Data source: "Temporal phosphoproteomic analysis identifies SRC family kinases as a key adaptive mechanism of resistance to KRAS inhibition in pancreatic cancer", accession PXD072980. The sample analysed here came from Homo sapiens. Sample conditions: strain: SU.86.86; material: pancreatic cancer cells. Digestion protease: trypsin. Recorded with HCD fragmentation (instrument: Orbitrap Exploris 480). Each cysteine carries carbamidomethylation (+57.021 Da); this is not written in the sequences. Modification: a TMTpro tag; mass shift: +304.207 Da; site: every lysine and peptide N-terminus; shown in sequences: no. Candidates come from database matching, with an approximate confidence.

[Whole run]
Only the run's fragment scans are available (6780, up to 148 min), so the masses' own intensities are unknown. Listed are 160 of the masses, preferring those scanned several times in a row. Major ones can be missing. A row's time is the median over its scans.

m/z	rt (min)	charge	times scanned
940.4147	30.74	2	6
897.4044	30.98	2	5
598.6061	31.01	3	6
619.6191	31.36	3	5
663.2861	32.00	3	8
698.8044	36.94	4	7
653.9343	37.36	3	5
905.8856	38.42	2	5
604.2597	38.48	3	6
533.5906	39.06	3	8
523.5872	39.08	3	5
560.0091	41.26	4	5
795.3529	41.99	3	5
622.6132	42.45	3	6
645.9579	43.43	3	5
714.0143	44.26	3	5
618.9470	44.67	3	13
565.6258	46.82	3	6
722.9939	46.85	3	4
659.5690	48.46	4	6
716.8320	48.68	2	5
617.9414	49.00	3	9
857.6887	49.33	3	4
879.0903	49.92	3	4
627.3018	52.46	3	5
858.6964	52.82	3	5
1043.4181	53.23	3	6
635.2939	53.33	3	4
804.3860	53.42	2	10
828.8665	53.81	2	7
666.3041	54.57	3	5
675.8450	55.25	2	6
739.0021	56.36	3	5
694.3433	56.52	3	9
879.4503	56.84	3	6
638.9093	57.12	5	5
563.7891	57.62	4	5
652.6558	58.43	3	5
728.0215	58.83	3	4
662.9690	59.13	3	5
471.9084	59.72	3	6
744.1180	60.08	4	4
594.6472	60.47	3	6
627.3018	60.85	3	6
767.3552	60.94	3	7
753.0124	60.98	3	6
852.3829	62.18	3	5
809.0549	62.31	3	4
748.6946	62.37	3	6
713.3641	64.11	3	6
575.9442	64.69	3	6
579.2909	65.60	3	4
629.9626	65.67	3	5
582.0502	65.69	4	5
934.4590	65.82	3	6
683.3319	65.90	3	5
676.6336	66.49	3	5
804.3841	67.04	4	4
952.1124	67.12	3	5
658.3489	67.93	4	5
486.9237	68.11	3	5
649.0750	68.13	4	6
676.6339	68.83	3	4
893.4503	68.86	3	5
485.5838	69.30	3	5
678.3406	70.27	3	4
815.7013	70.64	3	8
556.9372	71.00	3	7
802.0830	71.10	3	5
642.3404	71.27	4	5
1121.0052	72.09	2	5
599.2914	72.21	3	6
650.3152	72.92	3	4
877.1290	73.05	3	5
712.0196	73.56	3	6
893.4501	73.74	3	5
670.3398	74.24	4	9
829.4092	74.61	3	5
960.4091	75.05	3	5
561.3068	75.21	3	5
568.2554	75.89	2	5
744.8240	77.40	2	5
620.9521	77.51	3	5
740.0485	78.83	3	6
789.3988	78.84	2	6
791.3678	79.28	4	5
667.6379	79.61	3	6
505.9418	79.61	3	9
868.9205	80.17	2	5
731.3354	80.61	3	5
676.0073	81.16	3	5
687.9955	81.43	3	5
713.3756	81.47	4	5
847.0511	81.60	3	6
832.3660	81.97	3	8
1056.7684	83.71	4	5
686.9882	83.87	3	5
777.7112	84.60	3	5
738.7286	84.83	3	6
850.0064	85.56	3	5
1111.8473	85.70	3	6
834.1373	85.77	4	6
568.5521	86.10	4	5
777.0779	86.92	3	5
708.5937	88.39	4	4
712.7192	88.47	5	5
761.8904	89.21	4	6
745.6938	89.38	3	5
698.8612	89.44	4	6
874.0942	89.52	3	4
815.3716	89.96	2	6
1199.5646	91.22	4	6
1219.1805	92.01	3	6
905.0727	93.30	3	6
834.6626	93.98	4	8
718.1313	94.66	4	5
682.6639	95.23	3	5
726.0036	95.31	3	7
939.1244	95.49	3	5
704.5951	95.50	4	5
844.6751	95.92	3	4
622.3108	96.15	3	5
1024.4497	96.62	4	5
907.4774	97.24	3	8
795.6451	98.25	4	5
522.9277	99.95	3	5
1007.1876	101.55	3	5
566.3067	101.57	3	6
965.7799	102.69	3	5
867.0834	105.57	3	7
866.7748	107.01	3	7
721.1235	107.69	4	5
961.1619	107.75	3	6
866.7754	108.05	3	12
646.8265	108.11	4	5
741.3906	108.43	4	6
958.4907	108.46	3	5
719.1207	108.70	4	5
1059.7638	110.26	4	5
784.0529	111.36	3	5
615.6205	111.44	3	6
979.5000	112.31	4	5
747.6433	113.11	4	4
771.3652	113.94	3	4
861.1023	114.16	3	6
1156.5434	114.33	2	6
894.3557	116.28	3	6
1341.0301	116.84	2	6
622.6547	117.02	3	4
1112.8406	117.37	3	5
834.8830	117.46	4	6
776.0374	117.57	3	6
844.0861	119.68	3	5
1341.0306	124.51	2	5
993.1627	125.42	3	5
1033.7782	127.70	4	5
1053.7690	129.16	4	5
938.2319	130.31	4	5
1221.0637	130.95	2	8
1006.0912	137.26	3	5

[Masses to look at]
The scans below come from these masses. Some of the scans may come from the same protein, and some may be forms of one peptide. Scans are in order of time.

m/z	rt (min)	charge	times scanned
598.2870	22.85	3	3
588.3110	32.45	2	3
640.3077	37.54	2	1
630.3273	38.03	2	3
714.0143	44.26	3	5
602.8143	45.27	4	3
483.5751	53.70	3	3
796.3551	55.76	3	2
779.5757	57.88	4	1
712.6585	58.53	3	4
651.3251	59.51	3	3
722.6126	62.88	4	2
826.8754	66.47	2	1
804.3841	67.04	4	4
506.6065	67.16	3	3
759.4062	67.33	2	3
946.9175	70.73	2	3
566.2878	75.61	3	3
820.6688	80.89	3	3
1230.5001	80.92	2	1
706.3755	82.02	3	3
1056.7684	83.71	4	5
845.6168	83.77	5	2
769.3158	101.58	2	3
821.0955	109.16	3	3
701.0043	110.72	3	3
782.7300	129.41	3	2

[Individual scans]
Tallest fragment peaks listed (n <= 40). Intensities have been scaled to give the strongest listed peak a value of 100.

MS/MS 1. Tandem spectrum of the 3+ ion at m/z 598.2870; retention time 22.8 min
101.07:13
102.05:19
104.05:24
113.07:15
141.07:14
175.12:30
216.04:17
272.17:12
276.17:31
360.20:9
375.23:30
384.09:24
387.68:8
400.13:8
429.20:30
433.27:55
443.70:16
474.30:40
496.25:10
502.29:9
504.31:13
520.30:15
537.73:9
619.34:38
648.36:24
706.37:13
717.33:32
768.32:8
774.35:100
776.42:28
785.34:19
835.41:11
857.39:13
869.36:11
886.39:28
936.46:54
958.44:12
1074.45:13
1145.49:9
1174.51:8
Interpretation: GASQAGMTGY[+79.9663]GRPR
Assignment confidence: 0.99
Other contenders: none in contention
Matched peaks:
mz,ion
175.12,y1
272.17,y2
785.34,y6
886.39,y7
443.70,y7++
1074.45,y9
537.73,y9++
1145.49,y10
433.27,b2
520.30,b3
648.36,b4
776.42,b6
768.32,y6-NH3
869.36,y7-NH3
502.29,b3-H2O
101.07,Imm-Q
104.05,Imm-M
216.04,Imm-Y(ph)

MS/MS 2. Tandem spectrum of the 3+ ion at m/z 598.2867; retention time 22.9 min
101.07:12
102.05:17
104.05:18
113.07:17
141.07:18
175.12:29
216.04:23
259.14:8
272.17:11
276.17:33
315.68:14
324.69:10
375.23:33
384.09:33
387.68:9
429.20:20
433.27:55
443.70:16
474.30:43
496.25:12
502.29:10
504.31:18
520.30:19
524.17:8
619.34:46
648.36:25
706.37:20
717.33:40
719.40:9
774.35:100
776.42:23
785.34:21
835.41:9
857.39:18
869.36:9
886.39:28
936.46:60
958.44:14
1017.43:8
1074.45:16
Same precursor as scan 1 and at about the same time. The peaks in common include that scan's b4, b6, y1, y2, y6, y7, y7++ and y9.
Interpretation: GASQAGMTGY[+79.9663]GRPR
Assignment confidence: 0.99
Other contenders: none in contention
Matched peaks:
mz,ion
175.12,y1
272.17,y2
785.34,y6
886.39,y7
443.70,y7++
1017.43,y8
1074.45,y9
433.27,b2
520.30,b3
648.36,b4
719.40,b5
776.42,b6
869.36,y7-NH3
502.29,b3-H2O
101.07,Imm-Q
104.05,Imm-M
216.04,Imm-Y(ph)

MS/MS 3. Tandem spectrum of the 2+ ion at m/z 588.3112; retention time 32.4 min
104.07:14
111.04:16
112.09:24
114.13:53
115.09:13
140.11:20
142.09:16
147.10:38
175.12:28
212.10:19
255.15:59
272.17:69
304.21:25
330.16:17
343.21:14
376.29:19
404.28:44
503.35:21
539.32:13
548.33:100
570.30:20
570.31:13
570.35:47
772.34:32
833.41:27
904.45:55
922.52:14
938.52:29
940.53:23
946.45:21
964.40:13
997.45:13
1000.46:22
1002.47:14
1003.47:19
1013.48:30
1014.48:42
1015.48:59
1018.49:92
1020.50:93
Interpretation: VVY[+79.9663]SAPR
Assignment confidence: 0.99
Other contenders: none in contention
Matched peaks:
mz,ion
175.12,y1
272.17,y2
343.21,y3
772.34,y6
404.28,b1
503.35,b2
833.41,b4
904.45,b5
255.15,y2-NH3
376.29,a1
539.32,p-H3PO4++
112.09,Imm-R-NH3

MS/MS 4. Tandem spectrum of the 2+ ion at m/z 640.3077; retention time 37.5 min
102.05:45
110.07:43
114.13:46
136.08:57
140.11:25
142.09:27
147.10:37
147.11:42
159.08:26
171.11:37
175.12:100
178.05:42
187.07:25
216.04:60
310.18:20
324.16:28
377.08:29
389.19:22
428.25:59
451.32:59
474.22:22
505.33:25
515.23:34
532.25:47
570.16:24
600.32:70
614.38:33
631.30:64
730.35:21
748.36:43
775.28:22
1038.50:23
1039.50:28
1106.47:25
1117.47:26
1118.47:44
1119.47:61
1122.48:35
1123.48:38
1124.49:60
Interpretation: TVY[+79.9663]PMER
Assignment confidence: 0.98
Other contenders: none in contention
Matched peaks:
mz,ion
175.12,y1
532.25,y4
775.28,y5
505.33,b2
748.36,b3
515.23,y4-NH3
730.35,b3-H2O
631.30,p-H2O++
102.05,Imm-E
136.08,Imm-Y
216.04,Imm-Y(ph)

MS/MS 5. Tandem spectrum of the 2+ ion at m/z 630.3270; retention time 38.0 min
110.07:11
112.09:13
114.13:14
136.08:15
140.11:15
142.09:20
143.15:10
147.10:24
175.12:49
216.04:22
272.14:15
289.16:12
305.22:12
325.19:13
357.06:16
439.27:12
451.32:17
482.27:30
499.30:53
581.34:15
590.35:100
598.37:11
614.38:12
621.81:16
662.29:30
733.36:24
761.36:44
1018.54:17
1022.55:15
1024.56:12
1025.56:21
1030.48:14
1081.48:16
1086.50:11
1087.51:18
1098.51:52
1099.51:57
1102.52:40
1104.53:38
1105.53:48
Interpretation: Y[+79.9663]NVPLNR
Assignment confidence: 0.98
Other contenders: none in contention
Matched peaks:
mz,ion
175.12,y1
289.16,y2
499.30,y4
598.37,y5
662.29,b2
761.36,b3
272.14,y2-NH3
482.27,y4-NH3
733.36,a3
581.34,p-H3PO4++
621.81,p-NH3++
325.19,int(PLN)
112.09,Imm-R-NH3
136.08,Imm-Y
216.04,Imm-Y(ph)
305.22,tag ion

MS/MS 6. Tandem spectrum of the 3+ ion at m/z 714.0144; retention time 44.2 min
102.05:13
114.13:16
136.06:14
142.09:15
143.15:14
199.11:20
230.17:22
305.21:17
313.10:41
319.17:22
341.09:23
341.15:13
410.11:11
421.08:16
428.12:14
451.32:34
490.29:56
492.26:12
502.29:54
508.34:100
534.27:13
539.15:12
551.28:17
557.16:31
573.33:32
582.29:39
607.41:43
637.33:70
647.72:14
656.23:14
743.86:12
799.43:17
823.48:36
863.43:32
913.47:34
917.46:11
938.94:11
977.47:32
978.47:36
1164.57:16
Interpretation: GQM[+15.9949]PENPY[+79.9663]SEVGK
Assignment confidence: 0.99
Other contenders: none in contention
Matched peaks:
mz,ion
451.32,y1
508.34,y2
607.41,y3
823.48,y5
582.29,y7++
490.29,b2
637.33,b3
863.43,b5
977.47,b6
573.33,b3-CH4SO
799.43,b5-CH4SO
913.47,b6-CH4SO
313.10,int(PY[+79.9663]-CO)
341.09,int(PY[+79.9663])
341.15,int(PEN)
410.11,int(PY[+79.9663]S-H2O)
428.12,int(PY[+79.9663]S)
557.16,int(PY[+79.9663]SE)
656.23,int(PY[+79.9663]SEV)
102.05,Imm-E
305.21,tag ion
978.47,b6 isotope

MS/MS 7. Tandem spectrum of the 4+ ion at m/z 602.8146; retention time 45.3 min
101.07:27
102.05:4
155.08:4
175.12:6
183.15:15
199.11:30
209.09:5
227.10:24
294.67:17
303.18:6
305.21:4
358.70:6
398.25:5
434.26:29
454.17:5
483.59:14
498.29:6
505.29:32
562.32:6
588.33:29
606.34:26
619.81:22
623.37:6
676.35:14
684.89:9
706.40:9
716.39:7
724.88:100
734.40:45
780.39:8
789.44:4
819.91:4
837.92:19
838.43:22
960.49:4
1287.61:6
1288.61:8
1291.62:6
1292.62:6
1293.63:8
Interpretation: EATQPEPIY[+79.9663]AESTKR
Assignment confidence: 0.99
Other contenders: none in contention
Matched peaks:
mz,ion
175.12,y1
398.25,y4++
498.29,y6++
619.81,y7++
676.35,y8++
724.88,y9++
483.59,y9+++
837.92,y11++
434.26,b1
505.29,b2
606.34,b3
734.40,b4
960.49,b6
780.39,y10-H2O++
588.33,b3-H2O
716.39,b4-H2O
706.40,a4
199.11,int(PE-CO)
209.09,int(PE-H2O)
227.10,int(PE)
454.17,int(PIY[+79.9663])
101.07,Imm-Q
102.05,Imm-E
305.21,tag ion
838.43,y11++ isotope

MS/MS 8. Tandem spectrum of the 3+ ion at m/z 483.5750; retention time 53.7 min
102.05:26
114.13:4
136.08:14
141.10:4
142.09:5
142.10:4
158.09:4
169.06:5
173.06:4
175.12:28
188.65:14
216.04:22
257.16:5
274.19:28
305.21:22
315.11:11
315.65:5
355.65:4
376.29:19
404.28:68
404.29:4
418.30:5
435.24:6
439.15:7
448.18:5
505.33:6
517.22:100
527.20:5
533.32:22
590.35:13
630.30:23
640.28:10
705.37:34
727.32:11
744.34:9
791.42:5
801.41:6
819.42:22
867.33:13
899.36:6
Interpretation: VEGDNIY[+79.9663]VR
Assignment confidence: 0.99
Other contenders: none in contention
Matched peaks:
mz,ion
175.12,y1
274.19,y2
517.22,y3
630.30,y4
315.65,y4++
744.34,y5
404.28,b1
533.32,b2
590.35,b3
705.37,b4
819.42,b5
158.09,y1-NH3
257.16,y2-NH3
727.32,y5-NH3
899.36,y7-NH3
801.41,b5-H2O
376.29,a1
505.33,a2
791.42,a5
173.06,int(GD)
102.05,Imm-E
136.08,Imm-Y
216.04,Imm-Y(ph)
305.21,tag ion

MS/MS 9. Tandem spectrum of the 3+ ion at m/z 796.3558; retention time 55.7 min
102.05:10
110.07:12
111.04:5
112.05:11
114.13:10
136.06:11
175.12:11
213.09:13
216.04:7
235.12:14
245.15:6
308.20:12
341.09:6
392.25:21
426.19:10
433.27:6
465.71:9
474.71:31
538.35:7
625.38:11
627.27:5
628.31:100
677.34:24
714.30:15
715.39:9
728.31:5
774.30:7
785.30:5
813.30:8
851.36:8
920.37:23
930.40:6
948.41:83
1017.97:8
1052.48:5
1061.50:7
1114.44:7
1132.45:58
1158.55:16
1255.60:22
Interpretation: GAEDY[+79.9663]PDPPIPHSYSSDR
Assignment confidence: 0.99
Other contenders: none in contention
Matched peaks:
mz,ion
175.12,y1
627.27,y5
714.30,y6
851.36,y7
426.19,y7++
948.41,y8
474.71,y8++
1061.50,y9
1158.55,y10
1255.60,y11
628.31,y11++
433.27,b2
677.34,b4
920.37,b5
1132.45,b7
930.40,y8-H2O
465.71,y8-H2O++
1114.44,b7-H2O
213.09,int(PD)
235.12,int(PH)
308.20,int(PPI)
341.09,int(Y[+79.9663]P)
102.05,Imm-E
110.07,Imm-H
216.04,Imm-Y(ph)

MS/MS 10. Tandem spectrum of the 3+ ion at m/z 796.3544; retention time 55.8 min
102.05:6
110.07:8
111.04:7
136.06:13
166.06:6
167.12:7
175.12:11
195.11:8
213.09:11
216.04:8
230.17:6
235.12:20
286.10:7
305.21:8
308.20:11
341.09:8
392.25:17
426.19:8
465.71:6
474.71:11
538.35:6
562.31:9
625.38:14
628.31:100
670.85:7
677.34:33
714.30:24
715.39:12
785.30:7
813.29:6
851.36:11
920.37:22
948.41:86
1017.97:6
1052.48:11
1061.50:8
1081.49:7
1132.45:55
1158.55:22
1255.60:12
The same precursor as scan 9 and at about the same time. The peaks in common include scan 9's y7, y7++, y8, y8++, y9, y10, y11 and y11++.
Interpretation: GAEDY[+79.9663]PDPPIPHSYSSDR
Assignment confidence: 0.99
Other contenders: none in contention
Matched peaks:
mz,ion
175.12,y1
714.30,y6
851.36,y7
426.19,y7++
948.41,y8
474.71,y8++
1061.50,y9
1158.55,y10
1255.60,y11
628.31,y11++
562.31,b3
677.34,b4
920.37,b5
1132.45,b7
465.71,y8-H2O++
167.12,int(PP-CO)
195.11,int(PP)
213.09,int(PD)
235.12,int(PH)
308.20,int(PPI)
341.09,int(Y[+79.9663]P)
102.05,Imm-E
110.07,Imm-H
216.04,Imm-Y(ph)
305.21,tag ion

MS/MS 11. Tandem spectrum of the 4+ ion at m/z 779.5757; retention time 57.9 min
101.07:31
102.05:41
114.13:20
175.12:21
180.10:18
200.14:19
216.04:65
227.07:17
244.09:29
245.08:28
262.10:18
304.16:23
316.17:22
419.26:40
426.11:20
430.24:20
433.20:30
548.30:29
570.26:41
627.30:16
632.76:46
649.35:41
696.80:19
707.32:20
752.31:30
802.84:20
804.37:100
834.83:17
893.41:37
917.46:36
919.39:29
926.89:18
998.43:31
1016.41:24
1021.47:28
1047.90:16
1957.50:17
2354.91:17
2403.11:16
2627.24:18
Interpretation: NETEDQY[+79.9663]ALM[+15.9949]EDEDDLPHHEER
Assignment confidence: 0.99
Other contenders: none in contention
Matched peaks:
mz,ion
175.12,y1
304.16,y2
433.20,y3
570.26,y4
707.32,y5
804.37,y6
917.46,y7
1047.90,y16++
419.26,b1
548.30,b2
649.35,b3
893.41,b5
1021.47,b6
227.07,int(ED-H2O)
244.09,int(DQ)
245.08,int(ED)
101.07,Imm-Q
102.05,Imm-E
216.04,Imm-Y(ph)

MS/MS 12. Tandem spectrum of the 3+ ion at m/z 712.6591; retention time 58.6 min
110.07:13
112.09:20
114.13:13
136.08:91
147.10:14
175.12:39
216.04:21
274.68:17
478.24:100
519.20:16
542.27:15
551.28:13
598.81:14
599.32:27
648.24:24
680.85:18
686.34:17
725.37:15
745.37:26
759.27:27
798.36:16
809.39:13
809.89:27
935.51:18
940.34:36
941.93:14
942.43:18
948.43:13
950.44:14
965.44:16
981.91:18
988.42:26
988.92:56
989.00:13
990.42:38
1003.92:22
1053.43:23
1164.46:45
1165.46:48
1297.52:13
Interpretation: SREYDQLYEEY[+79.9663]TR
Assignment confidence: 0.99
Other contenders: none in contention
Matched peaks:
mz,ion
175.12,y1
519.20,y3
648.24,y4
940.34,y6
1053.43,y7
274.68,b2++
478.24,b5++
542.27,b6++
598.81,b7++
809.39,b10++
759.27,y5-H2O
1164.46,y8-NH3
112.09,Imm-R-NH3
136.08,Imm-Y
216.04,Imm-Y(ph)
1165.46,y8-NH3 isotope

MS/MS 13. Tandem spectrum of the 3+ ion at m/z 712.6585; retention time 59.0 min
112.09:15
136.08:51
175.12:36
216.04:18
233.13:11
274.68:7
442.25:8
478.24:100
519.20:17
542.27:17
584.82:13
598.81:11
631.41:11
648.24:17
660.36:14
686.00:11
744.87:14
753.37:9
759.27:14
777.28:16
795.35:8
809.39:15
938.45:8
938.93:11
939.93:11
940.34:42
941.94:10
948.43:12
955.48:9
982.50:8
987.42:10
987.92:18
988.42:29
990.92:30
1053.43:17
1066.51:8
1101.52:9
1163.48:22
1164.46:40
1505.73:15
Same precursor as scan 12 and at about the same time. Shared peaks include scan 12's b6++, b7++, b10++, y1, y3, y4, y6 and y7.
Interpretation: SREYDQLYEEY[+79.9663]TR
Assignment confidence: 0.99
Other contenders: none in contention
Matched peaks:
mz,ion
175.12,y1
519.20,y3
648.24,y4
777.28,y5
940.34,y6
1053.43,y7
274.68,b2++
955.48,b5
478.24,b5++
542.27,b6++
598.81,b7++
744.87,b9++
809.39,b10++
759.27,y5-H2O
1163.48,y8-H2O
1164.46,y8-NH3
660.36,b3-NH3
938.45,b5-NH3
1066.51,b6-NH3
112.09,Imm-R-NH3
136.08,Imm-Y
216.04,Imm-Y(ph)

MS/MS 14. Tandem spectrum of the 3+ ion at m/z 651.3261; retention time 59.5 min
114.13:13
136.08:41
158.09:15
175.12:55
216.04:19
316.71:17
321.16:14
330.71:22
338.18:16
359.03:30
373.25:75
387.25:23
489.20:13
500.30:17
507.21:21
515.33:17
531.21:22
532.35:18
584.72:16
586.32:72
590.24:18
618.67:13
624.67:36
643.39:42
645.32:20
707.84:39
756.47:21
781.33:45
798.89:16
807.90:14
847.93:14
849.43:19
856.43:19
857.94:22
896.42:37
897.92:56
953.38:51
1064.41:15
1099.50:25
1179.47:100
Interpretation: RAQIPEGDY[+79.9663]LSYR
Assignment confidence: 0.99
Other contenders: none in contention
Matched peaks:
mz,ion
175.12,y1
338.18,y2
781.33,y5
953.38,y7
1179.47,y9
590.24,y9++
532.35,b2
330.71,b3++
387.25,b4++
500.30,b6++
586.32,b8++
707.84,b9++
807.90,b11++
158.09,y1-NH3
321.16,y2-NH3
1064.41,y8-H2O
515.33,b2-NH3
643.39,b3-NH3
756.47,b4-NH3
798.89,b11-H2O++
618.67,p-H3PO4+++
645.32,p-H2O+++
136.08,Imm-Y
216.04,Imm-Y(ph)

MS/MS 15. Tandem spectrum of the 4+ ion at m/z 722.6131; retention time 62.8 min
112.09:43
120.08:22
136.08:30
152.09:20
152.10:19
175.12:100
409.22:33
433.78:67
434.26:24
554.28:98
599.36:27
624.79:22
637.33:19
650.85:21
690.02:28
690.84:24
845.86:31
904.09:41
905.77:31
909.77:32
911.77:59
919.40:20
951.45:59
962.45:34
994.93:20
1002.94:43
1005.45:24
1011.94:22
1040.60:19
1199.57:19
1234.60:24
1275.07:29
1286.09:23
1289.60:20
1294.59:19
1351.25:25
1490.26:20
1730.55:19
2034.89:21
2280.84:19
Interpretation: EKPSFPY[+79.9663]QDRPSTQESFR
Assignment confidence: 0.90
Other contenders: none in contention
Matched peaks:
mz,ion
175.12,y1
409.22,y3
951.45,y8
554.28,y9++
845.86,y13++
919.40,y14++
434.26,b1
433.78,b2++
599.36,b5++
112.09,Imm-R-NH3
120.08,Imm-F
136.08,Imm-Y

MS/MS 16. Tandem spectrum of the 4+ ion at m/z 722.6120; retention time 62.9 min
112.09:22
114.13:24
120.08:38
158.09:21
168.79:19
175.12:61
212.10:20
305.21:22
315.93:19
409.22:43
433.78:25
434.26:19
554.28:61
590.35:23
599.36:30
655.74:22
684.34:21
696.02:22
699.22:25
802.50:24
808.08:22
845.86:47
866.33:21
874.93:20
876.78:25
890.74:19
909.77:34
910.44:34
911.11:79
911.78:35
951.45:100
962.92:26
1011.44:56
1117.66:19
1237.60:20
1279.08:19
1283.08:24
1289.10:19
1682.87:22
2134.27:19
The same precursor as scan 15 and at about the same time. Recurring here: that scan's b1, b2++, b5++, y1, y3, y8, y9++ and y13++.
Interpretation: EKPSFPY[+79.9663]QDRPSTQESFR
Assignment confidence: 0.90
Other contenders: none in contention
Matched peaks:
mz,ion
175.12,y1
409.22,y3
951.45,y8
554.28,y9++
845.86,y13++
962.92,y15++
1011.44,y16++
434.26,b1
433.78,b2++
599.36,b5++
158.09,y1-NH3
590.35,b5-H2O++
112.09,Imm-R-NH3
120.08,Imm-F
305.21,tag ion

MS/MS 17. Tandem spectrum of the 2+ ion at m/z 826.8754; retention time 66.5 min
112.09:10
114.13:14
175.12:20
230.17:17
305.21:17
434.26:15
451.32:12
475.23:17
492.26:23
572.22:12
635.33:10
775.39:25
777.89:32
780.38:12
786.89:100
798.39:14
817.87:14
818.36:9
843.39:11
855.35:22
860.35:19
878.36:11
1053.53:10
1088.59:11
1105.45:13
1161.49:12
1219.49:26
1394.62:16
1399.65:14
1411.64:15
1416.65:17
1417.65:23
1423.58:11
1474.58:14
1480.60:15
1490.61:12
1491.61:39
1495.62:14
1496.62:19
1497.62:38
Interpretation: ENSY[+79.9663]PWPYGR
Assignment confidence: 0.95
Other contenders: none in contention
Matched peaks:
mz,ion
175.12,y1
492.26,y4
775.39,y6
1105.45,y8
1219.49,y9
434.26,b1
635.33,b3
878.36,b4
1161.49,b6
475.23,y4-NH3
860.35,b4-H2O
777.89,p-H3PO4++
817.87,p-H2O++
818.36,p-NH3++
112.09,Imm-R-NH3
305.21,tag ion

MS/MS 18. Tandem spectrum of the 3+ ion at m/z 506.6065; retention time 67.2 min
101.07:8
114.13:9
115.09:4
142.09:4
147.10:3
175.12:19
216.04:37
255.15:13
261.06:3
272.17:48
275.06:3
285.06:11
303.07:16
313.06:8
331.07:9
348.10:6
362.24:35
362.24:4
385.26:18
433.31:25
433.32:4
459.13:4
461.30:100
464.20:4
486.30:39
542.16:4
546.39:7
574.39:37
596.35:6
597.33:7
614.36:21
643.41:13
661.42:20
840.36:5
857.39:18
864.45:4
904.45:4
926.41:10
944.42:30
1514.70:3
Interpretation: GVISY[+79.9663]QTLPR
Assignment confidence: 0.99
Other contenders: none in contention
Matched peaks:
mz,ion
175.12,y1
272.17,y2
385.26,y3
486.30,y4
614.36,y5
857.39,y6
944.42,y7
362.24,b1
461.30,b2
574.39,b3
661.42,b4
904.45,b5
255.15,y2-NH3
596.35,y5-H2O
597.33,y5-NH3
840.36,y6-NH3
926.41,y7-H2O
464.20,y7-NH3++
643.41,b4-H2O
433.31,a2
546.39,a3
303.07,int(SY[+79.9663]-CO)
313.06,int(SY[+79.9663]-H2O)
331.07,int(SY[+79.9663])
459.13,int(SY[+79.9663]Q)
101.07,Imm-Q
216.04,Imm-Y(ph)

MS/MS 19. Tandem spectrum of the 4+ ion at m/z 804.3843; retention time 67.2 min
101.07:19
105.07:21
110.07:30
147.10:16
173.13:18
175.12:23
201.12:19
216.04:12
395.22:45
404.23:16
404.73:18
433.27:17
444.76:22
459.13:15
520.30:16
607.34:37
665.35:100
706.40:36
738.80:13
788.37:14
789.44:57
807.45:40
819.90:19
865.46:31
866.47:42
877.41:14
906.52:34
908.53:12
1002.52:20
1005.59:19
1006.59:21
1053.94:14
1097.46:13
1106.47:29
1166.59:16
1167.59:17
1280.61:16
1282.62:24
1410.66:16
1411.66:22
Interpretation: QSSVTVVSQY[+79.9663]DNLEDYHSLPQHQR
Assignment confidence: 0.85
Other contenders: QSSVTVVS[+79.9663]QYDNLEDYHSLPQHQR [0.05]; QSSVTVVSQYDNLEDY[+79.9663]HSLPQHQR [0.05]
Matched peaks for the leading candidate:
mz,ion
175.12,y1
665.35,y5
865.46,y7
1002.52,y8
1280.61,y10
433.27,b1
520.30,b2
607.34,b3
706.40,b4
807.45,b5
906.52,b6
1005.59,b7
789.44,b5-H2O
173.13,int(VT-CO)
201.12,int(VT)
459.13,int(SQY[+79.9663])
101.07,Imm-Q
110.07,Imm-H
216.04,Imm-Y(ph)
1006.59,b7 isotope

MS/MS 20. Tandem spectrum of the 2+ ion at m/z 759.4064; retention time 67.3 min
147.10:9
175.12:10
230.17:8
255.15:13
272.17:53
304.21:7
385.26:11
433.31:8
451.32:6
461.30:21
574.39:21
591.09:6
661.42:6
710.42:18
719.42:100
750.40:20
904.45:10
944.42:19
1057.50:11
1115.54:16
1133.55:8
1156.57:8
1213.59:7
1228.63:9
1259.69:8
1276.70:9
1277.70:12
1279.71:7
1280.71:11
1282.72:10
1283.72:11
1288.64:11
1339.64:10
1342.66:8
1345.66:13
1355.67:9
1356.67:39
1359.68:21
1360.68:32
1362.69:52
Same neutral mass as scan 18, at another charge and at about the same time. The peaks in common include scan 18's b2, b3, b4, b5, y1, y2, y3 and y7.
Interpretation: GVISY[+79.9663]QTLPR
Assignment confidence: 0.99
Other contenders: none in contention
Matched peaks:
mz,ion
175.12,y1
272.17,y2
385.26,y3
944.42,y7
1057.50,y8
1156.57,y9
461.30,b2
574.39,b3
661.42,b4
904.45,b5
1133.55,b7
255.15,y2-NH3
1115.54,b7-H2O
1228.63,b8-H2O
433.31,a2
710.42,p-H3PO4++
750.40,p-H2O++

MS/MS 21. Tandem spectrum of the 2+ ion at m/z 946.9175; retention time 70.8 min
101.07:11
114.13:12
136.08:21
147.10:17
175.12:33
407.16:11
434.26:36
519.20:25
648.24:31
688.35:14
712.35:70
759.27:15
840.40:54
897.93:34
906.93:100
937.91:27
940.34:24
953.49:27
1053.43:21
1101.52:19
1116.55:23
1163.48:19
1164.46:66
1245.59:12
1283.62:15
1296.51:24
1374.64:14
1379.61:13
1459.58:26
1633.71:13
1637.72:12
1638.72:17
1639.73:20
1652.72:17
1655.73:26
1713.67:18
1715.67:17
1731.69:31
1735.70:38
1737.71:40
Relative to scan 13, this peptide measures about 243.13 Da lighter. Shared peaks include scan 13's y1, y3, y4, y6 and y7. Moved by the same mass: scan 13's b5 to 712.35 (b3 here).
Interpretation: EYDQLYEEY[+79.9663]TR
Assignment confidence: 0.99
Other contenders: none in contention
Matched peaks:
mz,ion
175.12,y1
519.20,y3
648.24,y4
940.34,y6
1053.43,y7
1296.51,y9
1459.58,y10
434.26,b1
712.35,b3
840.40,b4
953.49,b5
1116.55,b6
1245.59,b7
1374.64,b8
759.27,y5-H2O
1163.48,y8-H2O
1164.46,y8-NH3
897.93,p-H3PO4++
937.91,p-H2O++
407.16,int(YDQ)
101.07,Imm-Q
136.08,Imm-Y

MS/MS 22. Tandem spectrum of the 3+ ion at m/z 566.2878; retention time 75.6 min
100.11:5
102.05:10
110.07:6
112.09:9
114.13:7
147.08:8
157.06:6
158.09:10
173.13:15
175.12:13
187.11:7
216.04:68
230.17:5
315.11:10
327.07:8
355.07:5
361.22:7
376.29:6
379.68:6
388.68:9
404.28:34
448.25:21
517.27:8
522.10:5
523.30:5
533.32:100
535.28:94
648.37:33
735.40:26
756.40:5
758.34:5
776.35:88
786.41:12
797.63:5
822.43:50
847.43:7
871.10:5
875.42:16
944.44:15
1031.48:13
Interpretation: VEY[+79.9663]VSSLSSSVR
Assignment confidence: 0.99
Other contenders: none in contention
Matched peaks:
mz,ion
175.12,y1
361.22,y3
448.25,y4
535.28,y5
648.37,y6
735.40,y7
822.43,y8
404.28,b1
533.32,b2
776.35,b3
875.42,b4
158.09,y1-NH3
517.27,y5-H2O
758.34,b3-H2O
944.44,b5-H2O
1031.48,b6-H2O
376.29,a1
847.43,a4
187.11,int(VS)
102.05,Imm-E
112.09,Imm-R-NH3
216.04,Imm-Y(ph)

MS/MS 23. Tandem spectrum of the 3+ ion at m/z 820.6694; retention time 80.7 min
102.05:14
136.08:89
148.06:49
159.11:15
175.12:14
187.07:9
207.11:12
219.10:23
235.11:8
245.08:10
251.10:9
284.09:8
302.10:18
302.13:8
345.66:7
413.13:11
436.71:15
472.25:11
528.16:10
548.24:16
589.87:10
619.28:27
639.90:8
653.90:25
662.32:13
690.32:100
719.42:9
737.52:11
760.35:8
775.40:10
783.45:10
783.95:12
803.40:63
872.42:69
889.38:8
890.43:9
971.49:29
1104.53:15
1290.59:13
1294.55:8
Interpretation: Y[+79.9663]AALSVDGEDENEGEDYAE
Assignment confidence: 0.99
Other contenders: none in contention
Matched peaks:
mz,ion
148.06,y1
219.10,y2
548.24,b1
619.28,b2
690.32,b3
803.40,b4
890.43,b5
1104.53,b7
1290.59,b9
872.42,b5-H2O
971.49,b6-H2O
662.32,a3
775.40,a4
187.07,int(GE)
207.11,int(YA-CO)
235.11,int(YA)
245.08,int(ED)
284.09,int(DGE-H2O)
302.10,int(DGE)
302.13,int(SVD)
102.05,Imm-E
136.08,Imm-Y

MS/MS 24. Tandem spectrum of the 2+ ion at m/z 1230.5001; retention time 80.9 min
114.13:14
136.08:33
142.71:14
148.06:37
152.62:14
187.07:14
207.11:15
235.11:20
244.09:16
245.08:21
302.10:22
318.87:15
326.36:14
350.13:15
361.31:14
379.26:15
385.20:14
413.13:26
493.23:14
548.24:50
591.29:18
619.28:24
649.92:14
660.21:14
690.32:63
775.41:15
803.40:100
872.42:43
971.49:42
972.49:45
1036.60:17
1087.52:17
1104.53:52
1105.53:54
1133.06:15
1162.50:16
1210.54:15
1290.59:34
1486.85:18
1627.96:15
The same neutral mass as scan 23, in a different charge state and at about the same time. Recurring here: that scan's b1, b2, b3, b4, b7, b9 and y1.
Interpretation: Y[+79.9663]AALSVDGEDENEGEDYAE
Assignment confidence: 0.90
Other contenders: none in contention
Matched peaks:
mz,ion
148.06,y1
548.24,b1
619.28,b2
690.32,b3
803.40,b4
1104.53,b7
1290.59,b9
872.42,b5-H2O
971.49,b6-H2O
591.29,a2
775.41,a4
187.07,int(GE)
207.11,int(YA-CO)
235.11,int(YA)
244.09,int(EN)
245.08,int(ED)
302.10,int(DGE)
350.13,int(DYA)
136.08,Imm-Y
972.49,b6-H2O isotope
1105.53,b7 isotope

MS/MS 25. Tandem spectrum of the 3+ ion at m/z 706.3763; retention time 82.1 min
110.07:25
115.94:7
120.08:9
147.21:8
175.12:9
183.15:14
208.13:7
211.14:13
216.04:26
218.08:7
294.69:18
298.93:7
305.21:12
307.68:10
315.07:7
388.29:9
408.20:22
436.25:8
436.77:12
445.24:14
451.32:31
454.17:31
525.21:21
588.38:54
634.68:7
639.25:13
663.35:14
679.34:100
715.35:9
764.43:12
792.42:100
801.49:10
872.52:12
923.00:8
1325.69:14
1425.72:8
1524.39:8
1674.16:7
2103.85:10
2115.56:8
Interpretation: MQDIPIY[+79.9663]ANVHK
Assignment confidence: 0.99
Other contenders: none in contention
Matched peaks:
mz,ion
451.32,y1
588.38,y2
294.69,y2++
801.49,y4
872.52,y5
436.77,y5++
1325.69,y8
663.35,y8++
436.25,b1
679.34,b3
792.42,b4
764.43,a4
183.15,int(IP-CO)
211.14,int(IP)
315.07,int(Y[+79.9663]A)
454.17,int(PIY[+79.9663])
525.21,int(PIY[+79.9663]A)
639.25,int(PIY[+79.9663]AN)
110.07,Imm-H
216.04,Imm-Y(ph)
305.21,tag ion

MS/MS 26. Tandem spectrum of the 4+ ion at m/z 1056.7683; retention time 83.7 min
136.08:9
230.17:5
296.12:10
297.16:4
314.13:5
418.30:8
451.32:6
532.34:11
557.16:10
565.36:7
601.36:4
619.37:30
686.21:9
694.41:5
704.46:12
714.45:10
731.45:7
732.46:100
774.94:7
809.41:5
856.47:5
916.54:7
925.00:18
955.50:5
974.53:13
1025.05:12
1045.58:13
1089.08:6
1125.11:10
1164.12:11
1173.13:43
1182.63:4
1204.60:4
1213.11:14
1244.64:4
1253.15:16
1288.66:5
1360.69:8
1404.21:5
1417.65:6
Interpretation: LNSLPSEY[+79.9663]ESGSACPAQTVHYRPINLSSSENK
Assignment confidence: 0.95
Other contenders: none in contention
Matched peaks:
mz,ion
451.32,y1
565.36,y2
694.41,y3
955.50,y6
1182.63,y8
774.94,y11++
856.47,y12++
925.00,y13++
974.53,y14++
1025.05,y15++
1089.08,y16++
1173.13,y18++
1253.15,y19++
1288.66,y20++
1360.69,y22++
1404.21,y23++
418.30,b1
532.34,b2
619.37,b3
732.46,b4
916.54,b6
1045.58,b7
1417.65,b9
1164.12,y18-H2O++
1244.64,y19-NH3++
601.36,b3-H2O
714.45,b4-H2O
704.46,a4
296.12,int(PSE-H2O)
297.16,int(PAQ)
314.13,int(PSE)
557.16,int(PSEY[+79.9663])
686.21,int(PSEY[+79.9663]E)
136.08,Imm-Y

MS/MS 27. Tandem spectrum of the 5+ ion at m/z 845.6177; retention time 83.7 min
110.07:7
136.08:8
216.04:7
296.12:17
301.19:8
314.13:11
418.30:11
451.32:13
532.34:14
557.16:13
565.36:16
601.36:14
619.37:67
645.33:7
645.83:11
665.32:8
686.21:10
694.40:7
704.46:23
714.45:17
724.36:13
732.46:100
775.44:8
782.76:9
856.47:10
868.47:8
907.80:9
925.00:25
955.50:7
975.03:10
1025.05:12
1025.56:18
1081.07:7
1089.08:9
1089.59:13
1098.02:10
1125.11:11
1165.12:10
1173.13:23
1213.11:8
Interpretation: LNSLPSEY[+79.9663]ESGSACPAQTVHYRPINLSSSENK
Assignment confidence: 0.45
Other contenders: LNSLPS[+79.9663]EYESGSACPAQTVHYRPINLSSSENK [0.25]; LNSLPSEYES[+79.9663]GSACPAQTVHYRPINLSSSENK [0.10]; LNSLPSEYESGS[+79.9663]ACPAQTVHYRPINLSSSENK [0.10]
Matched peaks for the leading candidate:
mz,ion
451.32,y1
565.36,y2
694.40,y3
868.47,y5
955.50,y6
856.47,y12++
925.00,y13++
1025.05,y15++
1089.08,y16++
1173.13,y18++
418.30,b1
532.34,b2
619.37,b3
732.46,b4
601.36,b3-H2O
714.45,b4-H2O
704.46,a4
296.12,int(PSE-H2O)
314.13,int(PSE)
557.16,int(PSEY[+79.9663])
686.21,int(PSEY[+79.9663]E)
110.07,Imm-H
136.08,Imm-Y
216.04,Imm-Y(ph)
1025.56,y15++ isotope
1089.59,y16++ isotope

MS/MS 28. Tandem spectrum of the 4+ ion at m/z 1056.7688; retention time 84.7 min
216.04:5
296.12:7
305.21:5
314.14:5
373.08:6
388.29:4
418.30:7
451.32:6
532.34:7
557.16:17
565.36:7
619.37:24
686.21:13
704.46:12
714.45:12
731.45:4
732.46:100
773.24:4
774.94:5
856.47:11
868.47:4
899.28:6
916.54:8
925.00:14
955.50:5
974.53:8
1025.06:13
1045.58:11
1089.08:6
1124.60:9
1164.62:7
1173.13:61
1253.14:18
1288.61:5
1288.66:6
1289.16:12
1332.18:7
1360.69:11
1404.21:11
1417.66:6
The same precursor as scan 26. Recurring here: that scan's y14++, y15++, y16++, y18++, y19++, y20++, y22++ and y23++.
Interpretation: LNSLPSEY[+79.9663]ESGSACPAQTVHYRPINLSSSENK
Assignment confidence: 0.99
Other contenders: none in contention
Matched peaks:
mz,ion
451.32,y1
565.36,y2
868.47,y5
955.50,y6
774.94,y11++
856.47,y12++
925.00,y13++
974.53,y14++
1025.06,y15++
1089.08,y16++
1124.60,y17++
1173.13,y18++
1253.14,y19++
1288.66,y20++
1332.18,y21++
1360.69,y22++
1404.21,y23++
418.30,b1
532.34,b2
619.37,b3
732.46,b4
916.54,b6
1045.58,b7
1288.61,b8
1417.66,b9
1164.62,y8-H2O
714.45,b4-H2O
704.46,a4
296.12,int(PSE-H2O)
314.14,int(PSE)
373.08,int(EY[+79.9663])
557.16,int(PSEY[+79.9663])
686.21,int(PSEY[+79.9663]E)
773.24,int(PSEY[+79.9663]ES)
216.04,Imm-Y(ph)
305.21,tag ion
1289.16,y20++ isotope

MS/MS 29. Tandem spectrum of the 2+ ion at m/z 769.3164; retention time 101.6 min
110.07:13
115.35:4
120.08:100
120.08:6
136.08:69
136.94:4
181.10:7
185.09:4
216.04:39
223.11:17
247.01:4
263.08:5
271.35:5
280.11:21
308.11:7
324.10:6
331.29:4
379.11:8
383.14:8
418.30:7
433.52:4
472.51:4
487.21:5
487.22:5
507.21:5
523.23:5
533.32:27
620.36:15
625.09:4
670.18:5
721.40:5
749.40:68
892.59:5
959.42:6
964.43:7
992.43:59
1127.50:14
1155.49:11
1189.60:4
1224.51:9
Interpretation: LDSEY[+79.9663]YCFG
Assignment confidence: 0.99
Other contenders: none in contention
Matched peaks:
mz,ion
223.11,y2
383.14,y3
418.30,b1
533.32,b2
620.36,b3
749.40,b4
992.43,b5
1155.49,b6
721.40,a4
964.43,a5
1127.50,a6
280.11,int(CF-CO)
308.11,int(CF)
324.10,int(YC)
120.08,Imm-F
136.08,Imm-Y
216.04,Imm-Y(ph)

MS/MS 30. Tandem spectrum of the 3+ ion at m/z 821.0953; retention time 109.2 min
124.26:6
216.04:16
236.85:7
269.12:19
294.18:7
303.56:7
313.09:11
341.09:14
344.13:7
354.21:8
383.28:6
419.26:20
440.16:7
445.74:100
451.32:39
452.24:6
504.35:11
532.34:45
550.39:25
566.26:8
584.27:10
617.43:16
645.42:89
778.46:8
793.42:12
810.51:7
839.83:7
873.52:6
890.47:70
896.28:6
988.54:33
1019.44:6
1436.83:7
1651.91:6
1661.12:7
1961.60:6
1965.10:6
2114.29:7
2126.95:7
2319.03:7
Interpretation: NLIPMDPNGLSDPY[+79.9663]VK
Assignment confidence: 0.99
Other contenders: none in contention
Matched peaks:
mz,ion
451.32,y1
550.39,y2
793.42,y3
890.47,y4
445.74,y4++
419.26,b1
532.34,b2
645.42,b3
873.52,b5
988.54,b6
504.35,a2
617.43,a3
269.12,int(PNG)
313.09,int(PY[+79.9663]-CO)
341.09,int(PY[+79.9663])
344.13,int(PMD)
440.16,int(PY[+79.9663]V)
584.27,int(PNGLSD)
216.04,Imm-Y(ph)

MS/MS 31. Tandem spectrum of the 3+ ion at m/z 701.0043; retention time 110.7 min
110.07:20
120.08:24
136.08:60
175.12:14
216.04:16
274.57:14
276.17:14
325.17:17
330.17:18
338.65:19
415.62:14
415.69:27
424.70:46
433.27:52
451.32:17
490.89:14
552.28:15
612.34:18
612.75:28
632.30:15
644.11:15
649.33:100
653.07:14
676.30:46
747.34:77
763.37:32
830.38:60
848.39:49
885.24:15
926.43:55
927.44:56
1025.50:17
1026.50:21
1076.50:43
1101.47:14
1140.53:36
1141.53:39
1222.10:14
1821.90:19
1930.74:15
Interpretation: QY[+79.9663]ATLDVYNPFETR
Assignment confidence: 0.99
Other contenders: none in contention
Matched peaks:
mz,ion
175.12,y1
276.17,y2
552.28,y4
649.33,y5
325.17,y5++
763.37,y6
926.43,y7
1025.50,y8
1140.53,y9
433.27,b1
676.30,b2
747.34,b3
848.39,b4
1076.50,b6
632.30,y5-NH3
830.38,b4-H2O
330.17,int(TLD)
120.08,Imm-F
136.08,Imm-Y
216.04,Imm-Y(ph)
927.44,y7 isotope
1026.50,y8 isotope
1141.53,y9 isotope

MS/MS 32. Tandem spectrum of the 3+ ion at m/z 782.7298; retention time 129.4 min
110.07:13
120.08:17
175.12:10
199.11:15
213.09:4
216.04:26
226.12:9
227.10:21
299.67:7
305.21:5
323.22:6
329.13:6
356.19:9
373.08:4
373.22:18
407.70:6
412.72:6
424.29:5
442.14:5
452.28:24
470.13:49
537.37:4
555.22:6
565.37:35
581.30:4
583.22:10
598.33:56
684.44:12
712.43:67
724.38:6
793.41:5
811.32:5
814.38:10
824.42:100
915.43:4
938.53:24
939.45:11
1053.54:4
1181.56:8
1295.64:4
Interpretation: FLFPEY[+79.9663]ILDPEPQPTR
Assignment confidence: 0.99
Other contenders: none in contention
Matched peaks:
mz,ion
175.12,y1
373.22,y3
598.33,y5
299.67,y5++
824.42,y7
412.72,y7++
939.45,y8
452.28,b1
565.37,b2
712.43,b3
938.53,b5
1181.56,b6
356.19,y3-NH3
581.30,y5-NH3
424.29,a1
537.37,a2
684.44,a3
199.11,int(PT)
213.09,int(DP)
226.12,int(PQ)
227.10,int(PE)
373.08,int(EY[+79.9663])
470.13,int(PEY[+79.9663])
583.22,int(PEY[+79.9663]I)
811.32,int(PEY[+79.9663]ILD)
120.08,Imm-F
216.04,Imm-Y(ph)
305.21,tag ion

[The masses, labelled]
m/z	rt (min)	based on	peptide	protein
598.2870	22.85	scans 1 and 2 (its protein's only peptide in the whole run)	GASQAGMTGY[+79.9663]GRPR	TAGLN (rests on one peptide)
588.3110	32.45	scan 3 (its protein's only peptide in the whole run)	VVY[+79.9663]SAPR	CLDN3 (rests on one peptide)
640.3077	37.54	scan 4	TVY[+79.9663]PMER	LIMA1 (or a close relative)
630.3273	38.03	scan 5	Y[+79.9663]NVPLNR	LIMA1
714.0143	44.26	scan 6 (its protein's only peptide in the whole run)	GQM[+15.9949]PENPY[+79.9663]SEVGK	SHANK2 (rests on one peptide)
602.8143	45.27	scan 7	EATQPEPIY[+79.9663]AESTKR	PRAG1
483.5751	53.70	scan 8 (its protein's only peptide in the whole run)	VEGDNIY[+79.9663]VR	EPB41L2 (rests on one peptide)
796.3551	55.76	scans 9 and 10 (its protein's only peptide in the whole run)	GAEDY[+79.9663]PDPPIPHSYSSDR	SORBS2 (rests on one peptide)
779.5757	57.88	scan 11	NETEDQY[+79.9663]ALM[+15.9949]EDEDDLPHHEER	PIK3R2
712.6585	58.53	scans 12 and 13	SREYDQLYEEY[+79.9663]TR	PIK3R2
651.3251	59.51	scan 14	RAQIPEGDY[+79.9663]LSYR	ERBIN
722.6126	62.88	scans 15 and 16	EKPSFPY[+79.9663]QDRPSTQESFR	PRAG1
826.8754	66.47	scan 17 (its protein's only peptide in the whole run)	ENSY[+79.9663]PWPYGR	AURKB (rests on one peptide)
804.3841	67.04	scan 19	QSSVTVVSQY[+79.9663]DNLEDYHSLPQHQR (site uncertain)	ARHGAP32
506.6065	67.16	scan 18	GVISY[+79.9663]QTLPR	PLEKHA5
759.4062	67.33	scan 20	GVISY[+79.9663]QTLPR	PLEKHA5
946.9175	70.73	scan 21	EYDQLYEEY[+79.9663]TR	PIK3R2
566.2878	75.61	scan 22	VEY[+79.9663]VSSLSSSVR	ARHGAP32
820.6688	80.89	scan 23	Y[+79.9663]AALSVDGEDENEGEDYAE	EIF4B
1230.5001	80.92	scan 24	Y[+79.9663]AALSVDGEDENEGEDYAE	EIF4B
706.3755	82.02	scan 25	MQDIPIY[+79.9663]ANVHK	ARAP2
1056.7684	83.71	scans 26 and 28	LNSLPSEY[+79.9663]ESGSACPAQTVHYRPINLSSSENK	PLEKHA5
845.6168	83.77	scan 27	LNSLPSEY[+79.9663]ESGSACPAQTVHYRPINLSSSENK (site uncertain)	PLEKHA5
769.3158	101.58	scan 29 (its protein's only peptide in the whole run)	LDSEY[+79.9663]YCFG	LURAP1L (rests on one peptide)
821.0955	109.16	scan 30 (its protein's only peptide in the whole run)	NLIPMDPNGLSDPY[+79.9663]VK	PRKCA (or a close relative) (rests on one peptide)
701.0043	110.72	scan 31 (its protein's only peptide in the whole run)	QY[+79.9663]ATLDVYNPFETR	SCAMP3 (rests on one peptide)
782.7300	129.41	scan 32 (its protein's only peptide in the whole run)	FLFPEY[+79.9663]ILDPEPQPTR	NOA1 (rests on one peptide)

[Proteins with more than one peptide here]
- Scans 4 and 5: 2 peptides of LIM domain and actin-binding protein 1 (LIMA1, Q9UHB6). These scans cover residues 190-196 and 396-402 of its 759 residues. 1 of the peptides could also come from a close relative.
- Scans 7, 15 and 16: 2 peptides of Inactive tyrosine-protein kinase PRAG1 (PRAG1, Q86YV5). These scans cover residues 191-208 and 405-419 of its 1406 residues.
- Scans 11, 12, 13 and 21: 3 peptides of Phosphatidylinositol 3-kinase regulatory subunit beta (PIK3R2, O00459). These scans cover residues 457-469 and 599-620 of its 728 residues.
- Scans 18, 20, 26, 27 and 28: 2 peptides of Pleckstrin homology domain-containing family A member 5 (PLEKHA5, Q9HAU0). These scans cover residues 346-377 and 432-441 of its 1116 residues.
- Scans 19 and 22: 2 peptides of Rho GTPase-activating protein 32 (ARHGAP32, A7KAX9). These scans cover residues 1555-1566 and 2014-2037 of its 2087 residues.